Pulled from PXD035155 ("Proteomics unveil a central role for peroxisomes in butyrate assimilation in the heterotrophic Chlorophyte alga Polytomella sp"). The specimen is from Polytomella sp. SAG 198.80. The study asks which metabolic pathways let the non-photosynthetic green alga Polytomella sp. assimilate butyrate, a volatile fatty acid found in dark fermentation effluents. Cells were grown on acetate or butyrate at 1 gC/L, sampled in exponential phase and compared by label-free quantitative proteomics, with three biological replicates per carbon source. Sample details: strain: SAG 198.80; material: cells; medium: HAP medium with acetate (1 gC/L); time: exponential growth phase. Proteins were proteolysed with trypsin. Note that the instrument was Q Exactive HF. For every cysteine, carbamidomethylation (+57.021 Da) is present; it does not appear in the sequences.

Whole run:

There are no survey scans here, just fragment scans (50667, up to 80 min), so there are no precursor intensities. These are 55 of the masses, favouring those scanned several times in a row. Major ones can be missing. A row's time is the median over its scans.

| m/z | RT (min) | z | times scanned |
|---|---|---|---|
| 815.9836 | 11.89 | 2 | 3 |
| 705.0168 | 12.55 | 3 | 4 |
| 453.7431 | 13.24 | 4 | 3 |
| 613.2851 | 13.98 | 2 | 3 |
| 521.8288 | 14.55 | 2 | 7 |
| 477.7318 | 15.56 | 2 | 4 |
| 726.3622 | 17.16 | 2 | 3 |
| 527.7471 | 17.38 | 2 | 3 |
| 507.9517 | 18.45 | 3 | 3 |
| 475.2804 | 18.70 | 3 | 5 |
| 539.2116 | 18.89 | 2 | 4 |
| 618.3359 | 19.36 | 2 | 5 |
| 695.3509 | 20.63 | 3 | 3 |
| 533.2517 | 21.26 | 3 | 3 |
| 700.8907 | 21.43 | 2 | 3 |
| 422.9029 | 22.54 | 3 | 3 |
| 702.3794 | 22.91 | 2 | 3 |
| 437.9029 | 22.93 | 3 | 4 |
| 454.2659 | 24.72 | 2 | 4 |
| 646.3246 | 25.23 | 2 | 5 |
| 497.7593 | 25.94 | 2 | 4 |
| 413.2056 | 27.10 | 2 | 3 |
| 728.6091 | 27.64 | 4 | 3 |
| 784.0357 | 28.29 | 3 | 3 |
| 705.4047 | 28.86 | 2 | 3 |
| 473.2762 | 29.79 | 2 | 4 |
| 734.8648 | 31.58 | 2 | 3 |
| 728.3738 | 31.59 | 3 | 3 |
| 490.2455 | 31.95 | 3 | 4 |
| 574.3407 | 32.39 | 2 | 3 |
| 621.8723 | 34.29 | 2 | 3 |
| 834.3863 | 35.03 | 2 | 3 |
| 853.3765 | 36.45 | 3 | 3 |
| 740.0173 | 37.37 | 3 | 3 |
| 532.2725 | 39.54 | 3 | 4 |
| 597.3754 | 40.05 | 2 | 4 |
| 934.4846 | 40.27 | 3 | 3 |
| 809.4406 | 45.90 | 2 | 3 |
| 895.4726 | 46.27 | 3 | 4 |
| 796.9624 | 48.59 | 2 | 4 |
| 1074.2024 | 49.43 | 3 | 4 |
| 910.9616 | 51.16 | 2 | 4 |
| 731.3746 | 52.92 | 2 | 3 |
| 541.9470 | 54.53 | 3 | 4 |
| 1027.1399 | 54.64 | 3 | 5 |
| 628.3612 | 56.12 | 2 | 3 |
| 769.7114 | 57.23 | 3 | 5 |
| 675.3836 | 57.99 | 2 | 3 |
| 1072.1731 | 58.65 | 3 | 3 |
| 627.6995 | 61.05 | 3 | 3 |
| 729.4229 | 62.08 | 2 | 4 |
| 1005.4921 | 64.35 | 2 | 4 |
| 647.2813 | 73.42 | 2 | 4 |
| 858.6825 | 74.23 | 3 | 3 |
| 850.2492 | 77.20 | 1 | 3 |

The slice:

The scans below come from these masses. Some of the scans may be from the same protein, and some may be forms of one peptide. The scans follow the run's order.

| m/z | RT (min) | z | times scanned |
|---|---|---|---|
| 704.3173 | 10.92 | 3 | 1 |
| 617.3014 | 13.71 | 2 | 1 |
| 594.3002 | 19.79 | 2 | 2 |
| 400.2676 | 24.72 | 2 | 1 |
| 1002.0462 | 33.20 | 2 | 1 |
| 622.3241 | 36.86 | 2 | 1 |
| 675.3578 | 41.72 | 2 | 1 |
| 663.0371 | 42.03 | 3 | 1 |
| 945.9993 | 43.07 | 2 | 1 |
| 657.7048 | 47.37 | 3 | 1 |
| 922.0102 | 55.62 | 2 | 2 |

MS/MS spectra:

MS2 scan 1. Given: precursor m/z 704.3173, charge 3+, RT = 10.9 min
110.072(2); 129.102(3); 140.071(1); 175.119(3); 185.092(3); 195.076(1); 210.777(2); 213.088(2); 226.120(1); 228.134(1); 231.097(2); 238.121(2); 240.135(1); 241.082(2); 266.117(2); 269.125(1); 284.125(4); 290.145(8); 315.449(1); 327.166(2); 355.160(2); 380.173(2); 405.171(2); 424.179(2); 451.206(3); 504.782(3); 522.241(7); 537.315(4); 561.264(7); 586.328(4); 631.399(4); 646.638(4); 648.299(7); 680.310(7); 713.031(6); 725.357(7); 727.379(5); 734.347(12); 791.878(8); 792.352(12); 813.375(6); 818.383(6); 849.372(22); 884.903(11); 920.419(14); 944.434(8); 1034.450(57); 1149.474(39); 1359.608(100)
Fragment matches: 1359.608 -> y15+; 1034.450 -> y12+; 1149.474 -> y13+; 920.419 -> y10+; 792.352 -> y8+; 290.145 -> y2+; 648.299 -> y6+; 561.264 -> y5+; 680.310 -> y15++; 284.125 -> b3-H2O+; 175.119 -> y1+; 213.088 -> b2-H2O+; 110.072 -> H immonium; 405.171 -> y3+; 355.160 -> b4-H2O+; 231.097 -> b2+
Best candidate: ETAANAGHPIN[Deamidated]GGAGSGSGVDDR [90%]
From: Protein kinase domain-containing protein (PPAR00522_LOCUS4293, A0A7S0YBU5, Polytomella parva)

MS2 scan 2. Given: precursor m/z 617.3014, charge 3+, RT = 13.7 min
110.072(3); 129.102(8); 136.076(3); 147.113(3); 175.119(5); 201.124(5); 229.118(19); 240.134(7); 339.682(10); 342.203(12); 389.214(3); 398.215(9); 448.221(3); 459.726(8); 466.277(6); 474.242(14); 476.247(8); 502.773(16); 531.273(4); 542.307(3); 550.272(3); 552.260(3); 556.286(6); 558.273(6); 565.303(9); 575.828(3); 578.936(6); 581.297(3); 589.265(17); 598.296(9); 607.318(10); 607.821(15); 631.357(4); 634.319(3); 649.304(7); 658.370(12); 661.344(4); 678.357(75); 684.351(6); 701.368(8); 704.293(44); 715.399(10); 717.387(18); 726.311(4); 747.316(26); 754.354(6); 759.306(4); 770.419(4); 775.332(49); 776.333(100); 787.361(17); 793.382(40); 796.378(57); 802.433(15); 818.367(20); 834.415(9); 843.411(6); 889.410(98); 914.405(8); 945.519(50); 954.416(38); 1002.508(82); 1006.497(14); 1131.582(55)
Fragment matches: 678.357 -> y5+; 796.378 -> y14++; 793.382 -> y6+; 1006.497 -> y8+; 339.682 -> y5++; 240.134 -> b2-H2O+; 466.277 -> y3+; 175.119 -> y1+; 136.076 -> Y immonium
Best candidate: EKPSASGWNVDPDYKR as its M+1 isotope [90%]
From: Uncharacterized protein (PPAR00522_LOCUS1886, A0A7S0UKR1, Polytomella parva)

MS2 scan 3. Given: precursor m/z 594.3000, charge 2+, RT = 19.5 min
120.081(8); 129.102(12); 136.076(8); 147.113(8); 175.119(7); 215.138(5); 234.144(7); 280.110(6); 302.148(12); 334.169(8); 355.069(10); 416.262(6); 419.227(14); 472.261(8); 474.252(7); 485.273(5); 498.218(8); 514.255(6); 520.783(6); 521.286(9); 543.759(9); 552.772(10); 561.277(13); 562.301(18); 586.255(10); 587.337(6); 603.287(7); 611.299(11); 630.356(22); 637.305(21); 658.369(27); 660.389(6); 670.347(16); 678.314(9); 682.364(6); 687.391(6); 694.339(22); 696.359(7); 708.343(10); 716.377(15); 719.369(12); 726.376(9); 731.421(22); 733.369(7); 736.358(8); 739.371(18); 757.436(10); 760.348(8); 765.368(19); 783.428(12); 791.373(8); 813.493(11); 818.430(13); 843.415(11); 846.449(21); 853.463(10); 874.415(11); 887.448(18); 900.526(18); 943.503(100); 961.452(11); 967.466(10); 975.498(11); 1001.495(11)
Fragment matches: 943.503 -> y9+; 731.421 -> y7+; 846.449 -> y8+; 562.301 -> precursor-CH4SO++; 129.102 -> y1-H2O+; 611.299 -> internal PDAVDL; 147.113 -> y1+; 498.218 -> internal PDAVD; 472.261 -> y9++; 234.144 -> y2+; 520.783 -> y10++; 660.389 -> y6+
Best candidate: M[Oxidation]PPDAVDLVSK [99%]
From: Protein kinase domain-containing protein (PPAR00522_LOCUS14742, A0A7S0YNX6, Polytomella parva)

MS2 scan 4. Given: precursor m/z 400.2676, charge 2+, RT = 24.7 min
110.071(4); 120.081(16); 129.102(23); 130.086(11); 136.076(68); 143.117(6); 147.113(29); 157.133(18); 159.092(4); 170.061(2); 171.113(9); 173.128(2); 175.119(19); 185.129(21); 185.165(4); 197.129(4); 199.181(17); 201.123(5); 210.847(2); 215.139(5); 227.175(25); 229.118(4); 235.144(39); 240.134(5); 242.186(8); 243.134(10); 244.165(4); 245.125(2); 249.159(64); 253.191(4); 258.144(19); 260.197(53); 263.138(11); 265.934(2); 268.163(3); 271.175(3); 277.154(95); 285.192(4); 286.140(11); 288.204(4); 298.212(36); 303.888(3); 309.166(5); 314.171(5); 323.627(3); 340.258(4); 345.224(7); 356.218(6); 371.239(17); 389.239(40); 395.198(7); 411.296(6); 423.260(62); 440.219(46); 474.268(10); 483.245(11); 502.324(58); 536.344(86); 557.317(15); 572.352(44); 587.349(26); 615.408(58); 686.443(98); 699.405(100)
Fragment matches: 686.443 -> y6+; 615.408 -> y5+; 502.324 -> y4+; 260.197 -> y2+; 389.239 -> y3+; 298.212 -> b3+; 147.113 -> y1+; 129.102 -> y1-H2O+; 185.129 -> b2+; 157.133 -> a2+; 130.086 -> y1-NH3+; 242.186 -> y2-H2O+; 356.218 -> internal LLE; 411.296 -> b4+
Best candidate: IALLELK [99%]
From: Uncharacterized protein (PPAR00522_LOCUS1057, A0A7S0YDN6, Polytomella parva)

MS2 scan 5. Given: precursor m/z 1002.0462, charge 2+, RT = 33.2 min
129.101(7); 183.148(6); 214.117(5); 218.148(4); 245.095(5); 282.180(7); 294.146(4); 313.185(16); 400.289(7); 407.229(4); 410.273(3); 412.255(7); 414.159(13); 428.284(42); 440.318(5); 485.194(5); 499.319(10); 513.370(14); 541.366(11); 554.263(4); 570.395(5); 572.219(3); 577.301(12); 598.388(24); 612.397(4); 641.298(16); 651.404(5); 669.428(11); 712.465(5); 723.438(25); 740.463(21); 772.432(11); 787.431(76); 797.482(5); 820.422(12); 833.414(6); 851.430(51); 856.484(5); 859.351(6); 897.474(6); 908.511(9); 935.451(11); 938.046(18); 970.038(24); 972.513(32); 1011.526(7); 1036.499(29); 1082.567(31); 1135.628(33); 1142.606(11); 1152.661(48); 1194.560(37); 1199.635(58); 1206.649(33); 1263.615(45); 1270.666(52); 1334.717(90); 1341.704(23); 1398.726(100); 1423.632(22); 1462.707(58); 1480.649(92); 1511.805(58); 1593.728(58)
Fragment matches: 1398.726 -> y15-CH4SO+; 787.431 -> y7-CH4SO+; 1199.635 -> y12-CH4SO+; 1511.805 -> y16-CH4SO+; 1270.666 -> y13-CH4SO+; 851.430 -> y7+; 1152.661 -> b13+; 428.284 -> b4+; 1135.628 -> b13-NH3+; 972.513 -> y9-CH4SO+; 1036.499 -> y9+; 723.438 -> b8-NH3+; 598.388 -> b6+; 1341.704 -> y14-CH4SO+; 740.463 -> b8+; 641.298 -> y5+; 513.370 -> a5+; 577.301 -> y5-CH4SO+; 669.428 -> b7+; 541.366 -> b5+; 129.101 -> y1-H2O+; 400.289 -> a4+; 833.414 -> y7-H2O+; 797.482 -> b9+; 570.395 -> a6+; 712.465 -> a8+; 407.229 -> y3+; 554.263 -> y4+; 294.146 -> y2+; 410.273 -> b4-H2O+
Best candidate: KVTVLGAAGGIGQPLSM[Oxidation]LM[Oxidation]K [99%]
From: Malate dehydrogenase (PPAR00522_LOCUS17819, A0A6U0Y689, Polytomella parva)
Probable co-eluting peptide: NVVVIGGGDTGTDCIATSLR [z=2] - 214.117 -> b2+; 313.185 -> b3+; 412.255 -> b4+; 935.451 -> y8+; 1423.632 -> y14+; 1480.649 -> y15+

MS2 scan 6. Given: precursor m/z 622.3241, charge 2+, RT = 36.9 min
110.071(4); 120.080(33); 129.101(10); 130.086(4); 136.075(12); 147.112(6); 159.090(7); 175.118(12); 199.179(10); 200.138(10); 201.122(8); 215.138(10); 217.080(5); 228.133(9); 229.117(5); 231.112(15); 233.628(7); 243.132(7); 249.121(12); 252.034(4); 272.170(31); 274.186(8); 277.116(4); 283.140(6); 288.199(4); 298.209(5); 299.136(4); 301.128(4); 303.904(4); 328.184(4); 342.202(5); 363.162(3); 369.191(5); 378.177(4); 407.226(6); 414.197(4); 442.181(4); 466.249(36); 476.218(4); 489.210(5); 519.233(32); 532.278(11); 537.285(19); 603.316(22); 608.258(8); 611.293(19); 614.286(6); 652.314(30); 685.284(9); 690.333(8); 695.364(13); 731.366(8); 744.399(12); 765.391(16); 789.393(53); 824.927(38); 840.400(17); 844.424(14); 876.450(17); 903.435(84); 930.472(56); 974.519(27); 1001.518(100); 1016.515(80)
Fragment matches: 903.435 -> y8+; 1016.515 -> y9+; 789.393 -> y7+; 603.316 -> y6+; 765.391 -> b7-H2O+; 175.118 -> y1+; 532.278 -> y5+; 200.138 -> a2+; 228.133 -> b2+; 159.090 -> W immonium
Best candidate: NLLNWAAQASR [99%]
From: Malate dehydrogenase (PPAR00522_LOCUS17819, A0A6U0Y689, Polytomella parva)

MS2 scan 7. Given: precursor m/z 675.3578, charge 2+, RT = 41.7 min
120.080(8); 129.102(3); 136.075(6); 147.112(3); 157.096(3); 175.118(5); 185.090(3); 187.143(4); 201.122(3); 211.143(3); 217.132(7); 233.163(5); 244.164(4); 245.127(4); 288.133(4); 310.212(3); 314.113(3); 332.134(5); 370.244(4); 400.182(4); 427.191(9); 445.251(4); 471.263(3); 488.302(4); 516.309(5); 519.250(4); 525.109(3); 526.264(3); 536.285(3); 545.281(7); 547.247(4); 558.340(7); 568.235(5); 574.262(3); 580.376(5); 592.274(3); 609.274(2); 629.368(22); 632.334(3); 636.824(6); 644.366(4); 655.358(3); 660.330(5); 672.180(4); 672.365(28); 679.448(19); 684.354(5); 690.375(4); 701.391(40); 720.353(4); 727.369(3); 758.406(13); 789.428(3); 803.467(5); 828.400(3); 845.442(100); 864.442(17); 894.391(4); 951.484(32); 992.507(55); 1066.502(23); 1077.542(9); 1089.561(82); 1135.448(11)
Fragment matches: 845.442 -> y8+; 1089.561 -> y10+; 992.507 -> y9+; 629.368 -> y6+; 758.406 -> y7+; 120.080 -> F immonium; 217.132 -> internal PF-CO; 545.281 -> y10++; 175.118 -> y1+; 233.163 -> a2+; 245.127 -> internal PF; 445.251 -> y4+; 536.285 -> y10-H2O++; 211.143 -> internal LP
Best candidate: FLPFSEAIAQAR [99%]
From: Uncharacterized protein (PPAR00522_LOCUS21713, A0A7S0VKX9, Polytomella parva)

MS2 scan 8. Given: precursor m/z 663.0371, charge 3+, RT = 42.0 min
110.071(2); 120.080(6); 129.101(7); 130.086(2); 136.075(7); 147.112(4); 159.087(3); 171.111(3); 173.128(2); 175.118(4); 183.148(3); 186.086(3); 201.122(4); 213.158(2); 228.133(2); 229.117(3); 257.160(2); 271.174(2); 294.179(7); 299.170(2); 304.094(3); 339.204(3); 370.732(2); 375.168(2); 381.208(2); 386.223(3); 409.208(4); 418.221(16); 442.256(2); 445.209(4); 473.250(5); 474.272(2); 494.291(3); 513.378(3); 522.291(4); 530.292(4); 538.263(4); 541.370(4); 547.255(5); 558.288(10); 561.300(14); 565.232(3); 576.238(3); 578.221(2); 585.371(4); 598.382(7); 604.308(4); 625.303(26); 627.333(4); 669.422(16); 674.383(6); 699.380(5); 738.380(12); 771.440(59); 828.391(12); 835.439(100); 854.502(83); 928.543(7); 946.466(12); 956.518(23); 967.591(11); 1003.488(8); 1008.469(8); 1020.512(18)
Relative to scan 5, the neutral mass is about 15.99 Da lighter. Recurring here: scan 5's b5+, b6+ and b7+. Moved by the same mass: scan 5's y4+ to 538.263, y5+ to 625.303, y7+ to 835.439, y9+ to 1020.512.
Fragment matches: 835.439 -> y7+; 854.502 -> b10+; 771.440 -> y7-CH4SO+; 625.303 -> y5+; 956.518 -> y9-CH4SO+; 1020.512 -> y9+; 669.422 -> b7+; 418.221 -> y7++; 561.300 -> y5-CH4SO+; 738.380 -> y6+; 946.466 -> y8-NH3+; 967.591 -> b11+; 558.288 -> y10-H2O++; 1003.488 -> y9-NH3+; 129.101 -> y1-H2O+; 598.382 -> b6+; 674.383 -> y6-CH4SO+; 473.250 -> y8-H2O++; 147.112 -> y1+; 445.209 -> internal PLSM[Oxidation]; 538.263 -> y4+; 201.122 -> internal VT; 541.370 -> b5+; 409.208 -> y7-H2O++; 186.086 -> internal GQ; 386.223 -> y7-CH4SO++; 171.111 -> internal LG; 228.133 -> internal GGI; 173.128 -> internal VT-CO; 213.158 -> internal VL; 299.170 -> internal IGQ; 370.732 -> b8++; 130.086 -> y1-NH3+; 474.272 -> y4-CH4SO+
Best candidate: KVTVLGAAGGIGQPLSM[Oxidation]LMK [55%]; or KVTVLGAAGGIGQPLSMLM[Oxidation]K [40%]
These differ only in where the modification sits.
From: Malate dehydrogenase (PPAR00522_LOCUS17819, A0A6U0Y689, Polytomella parva)

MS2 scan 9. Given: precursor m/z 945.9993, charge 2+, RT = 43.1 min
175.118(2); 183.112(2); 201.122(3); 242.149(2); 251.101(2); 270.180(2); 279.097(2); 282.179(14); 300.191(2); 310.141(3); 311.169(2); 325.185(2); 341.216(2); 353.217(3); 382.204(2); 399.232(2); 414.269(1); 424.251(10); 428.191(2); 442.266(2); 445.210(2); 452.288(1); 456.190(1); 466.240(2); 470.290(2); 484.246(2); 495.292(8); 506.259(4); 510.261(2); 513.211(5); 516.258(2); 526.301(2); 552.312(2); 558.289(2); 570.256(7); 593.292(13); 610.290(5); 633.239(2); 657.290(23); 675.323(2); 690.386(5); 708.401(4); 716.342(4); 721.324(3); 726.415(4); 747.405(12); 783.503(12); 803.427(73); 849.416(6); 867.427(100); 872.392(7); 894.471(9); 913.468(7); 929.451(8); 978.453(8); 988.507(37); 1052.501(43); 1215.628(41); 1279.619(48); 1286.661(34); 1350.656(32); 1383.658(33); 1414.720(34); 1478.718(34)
Fragment matches: 867.427 -> y7+; 803.427 -> y7-CH4SO+; 1279.619 -> y12+; 1052.501 -> y9+; 1215.628 -> y12-CH4SO+; 988.507 -> y9-CH4SO+; 1286.661 -> y13-CH4SO+; 1478.718 -> y15+; 1414.720 -> y15-CH4SO+; 1350.656 -> y13+; 657.290 -> y5+; 282.179 -> b3-H2O+; 593.292 -> y5-CH4SO+; 978.453 -> y8-NH3+; 570.256 -> y4+; 849.416 -> y7-H2O+; 506.259 -> y4-CH4SO+; 708.401 -> b9-H2O+; 726.415 -> b9+; 201.122 -> b2+; 721.324 -> internal PLSM[Oxidation]LM[Dioxidation]; 310.141 -> y2+; 183.112 -> b2-H2O+; 558.289 -> internal PLSM[Oxidation]L; 242.149 -> internal LGA; 300.191 -> b3+; 270.180 -> internal VLG; 445.210 -> internal PLSM[Oxidation]; 470.290 -> b5+; 341.216 -> internal VLGA; 452.288 -> b5-H2O+
Best candidate: VTVLGAAGGIGQPLSM[Oxidation]LM[Dioxidation]K [90%]
From: Malate dehydrogenase (PPAR00522_LOCUS17819, A0A6U0Y689, Polytomella parva)

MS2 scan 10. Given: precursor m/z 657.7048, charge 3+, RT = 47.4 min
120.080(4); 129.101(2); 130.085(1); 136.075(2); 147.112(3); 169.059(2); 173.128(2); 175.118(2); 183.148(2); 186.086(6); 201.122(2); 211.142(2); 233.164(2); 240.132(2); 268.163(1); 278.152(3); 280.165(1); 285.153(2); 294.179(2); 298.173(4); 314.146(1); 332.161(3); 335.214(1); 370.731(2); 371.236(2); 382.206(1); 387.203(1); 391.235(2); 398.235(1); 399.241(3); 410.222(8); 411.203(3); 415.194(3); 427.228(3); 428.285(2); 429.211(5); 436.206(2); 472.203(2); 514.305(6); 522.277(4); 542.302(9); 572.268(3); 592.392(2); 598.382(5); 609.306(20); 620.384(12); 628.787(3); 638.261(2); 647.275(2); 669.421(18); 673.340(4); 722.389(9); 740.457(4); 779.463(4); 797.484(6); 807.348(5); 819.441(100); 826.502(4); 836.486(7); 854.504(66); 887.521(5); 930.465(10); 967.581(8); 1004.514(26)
Against scan 5, the neutral mass is about 31.99 Da lighter. Recurring here: scan 5's b4+, b6+, b7+, b8+ and b9+. Shifted by that mass: that scan's y4+ to 522.277, y5+ to 609.306, y7+ to 819.441, y9+ to 1004.514.
Fragment matches: 819.441 -> y7+; 854.504 -> b10+; 1004.514 -> y9+; 609.306 -> y5+; 669.421 -> b7+; 930.465 -> y8-NH3+; 722.389 -> y6+; 410.222 -> y7++; 967.581 -> b11+; 836.486 -> b10-H2O+; 797.484 -> b9+; 186.086 -> internal GQ; 429.211 -> internal PLSM; 598.382 -> b6+; 740.457 -> b8+; 779.463 -> b9-H2O+; 522.277 -> y4+; 298.173 -> internal PLS; 673.340 -> internal PLSMLM; 278.152 -> y2+; 332.161 -> internal LSM; 147.112 -> y1+; 399.241 -> b9++; 129.101 -> y1-H2O+; 391.235 -> y3+; 173.128 -> internal VT-CO; 211.142 -> b2-NH3+; 201.122 -> internal VT; 370.731 -> b8++; 285.153 -> internal GGIG; 428.285 -> b4+; 130.085 -> y1-NH3+; 280.165 -> internal PLS-H2O; 335.214 -> b7++
Best candidate: KVTVLGAAGGIGQPLSMLMK [99%]
From: Malate dehydrogenase (PPAR00522_LOCUS17819, A0A6U0Y689, Polytomella parva)

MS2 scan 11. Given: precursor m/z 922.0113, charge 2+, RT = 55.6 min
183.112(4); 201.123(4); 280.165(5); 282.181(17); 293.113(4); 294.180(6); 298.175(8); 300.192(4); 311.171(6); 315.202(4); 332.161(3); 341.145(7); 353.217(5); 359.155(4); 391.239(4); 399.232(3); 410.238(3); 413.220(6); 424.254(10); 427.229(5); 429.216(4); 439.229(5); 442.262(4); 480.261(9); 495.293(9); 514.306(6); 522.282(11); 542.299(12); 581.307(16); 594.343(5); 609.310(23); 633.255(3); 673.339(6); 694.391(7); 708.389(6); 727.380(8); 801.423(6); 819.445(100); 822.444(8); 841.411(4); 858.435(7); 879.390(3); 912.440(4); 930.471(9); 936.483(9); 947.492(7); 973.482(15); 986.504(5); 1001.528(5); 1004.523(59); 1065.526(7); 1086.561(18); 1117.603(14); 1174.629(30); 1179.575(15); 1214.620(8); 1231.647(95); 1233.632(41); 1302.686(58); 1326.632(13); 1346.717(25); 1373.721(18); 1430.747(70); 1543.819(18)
Against scan 10, the neutral mass is about 128.08 Da lighter. Shared peaks include scan 10's y3+, y4+, y5+, y7+ and y9+. Shifted by that mass: that scan's b4+ to 300.192 (b3+ here).
Fragment matches: 819.445 -> y7+; 1231.647 -> y12+; 1430.747 -> y15+; 1004.523 -> y9+; 1302.686 -> y13+; 1174.629 -> y11+; 609.310 -> y5+; 1543.819 -> y16+; 1373.721 -> y14+; 282.181 -> b3-H2O+; 1117.603 -> y10+; 542.299 -> internal PLSML; 522.282 -> y4+; 930.471 -> y8-NH3+; 1214.620 -> y12-NH3+; 298.175 -> internal PLS; 947.492 -> y8+; 673.339 -> internal PLSMLM; 801.423 -> y7-H2O+; 280.165 -> internal PLS-H2O; 986.504 -> y9-H2O+; 201.123 -> b2+; 429.216 -> internal PLSM; 183.112 -> b2-H2O+; 391.239 -> y3+; 300.192 -> b3+; 332.161 -> internal LSM
Best candidate: VTVLGAAGGIGQPLSMLMK [99%]
From: Malate dehydrogenase (PPAR00522_LOCUS17819, A0A6U0Y689, Polytomella parva)
Probable co-eluting peptide: VDGSVYEFPVNQTFNENQITWFK [z=3] - 294.180 -> y2+; 359.155 -> b4+; 480.261 -> y3+; 581.307 -> y4+; 694.391 -> y5+; 822.444 -> y6+; 1179.575 -> y9+

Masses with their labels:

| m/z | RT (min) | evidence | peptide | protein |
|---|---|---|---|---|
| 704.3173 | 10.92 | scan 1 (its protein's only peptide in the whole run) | ETAANAGHPIN[Deamidated]GGAGSGSGVDDR | Protein kinase domain-containing protein (A0A7S0YBU5) (rests on one peptide) |
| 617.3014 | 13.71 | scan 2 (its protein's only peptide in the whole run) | EKPSASGWNVDPDYKR as its M+1 isotope | Uncharacterized protein (A0A7S0UKR1) (rests on one peptide) |
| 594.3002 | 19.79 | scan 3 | M[Oxidation]PPDAVDLVSK | Protein kinase domain-containing protein (A0A7S0YNX6) |
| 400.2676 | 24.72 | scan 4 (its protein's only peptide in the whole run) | IALLELK | Uncharacterized protein (A0A7S0YDN6) (rests on one peptide) |
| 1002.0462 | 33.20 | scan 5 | KVTVLGAAGGIGQPLSM[Oxidation]LM[Oxidation]K | Malate dehydrogenase (A0A6U0Y689) |
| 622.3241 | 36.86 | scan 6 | NLLNWAAQASR | Malate dehydrogenase (A0A6U0Y689) |
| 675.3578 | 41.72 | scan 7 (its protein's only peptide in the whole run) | FLPFSEAIAQAR | Uncharacterized protein (A0A7S0VKX9) (rests on one peptide) |
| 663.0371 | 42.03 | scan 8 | KVTVLGAAGGIGQPLSM[Oxidation]LMK (site uncertain) | Malate dehydrogenase (A0A6U0Y689) |
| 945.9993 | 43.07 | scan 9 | VTVLGAAGGIGQPLSM[Oxidation]LM[Dioxidation]K | Malate dehydrogenase (A0A6U0Y689) |
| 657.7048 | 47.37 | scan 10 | KVTVLGAAGGIGQPLSMLMK | Malate dehydrogenase (A0A6U0Y689) |
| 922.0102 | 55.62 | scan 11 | VTVLGAAGGIGQPLSMLMK | Malate dehydrogenase (A0A6U0Y689) |

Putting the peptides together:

- Scans 5, 6, 8, 9, 10 and 11: 3 peptides of Malate dehydrogenase (PPAR00522_LOCUS17819, A0A6U0Y689, Polytomella parva). These scans cover residues 4-14 and 26-45 of its 335 residues.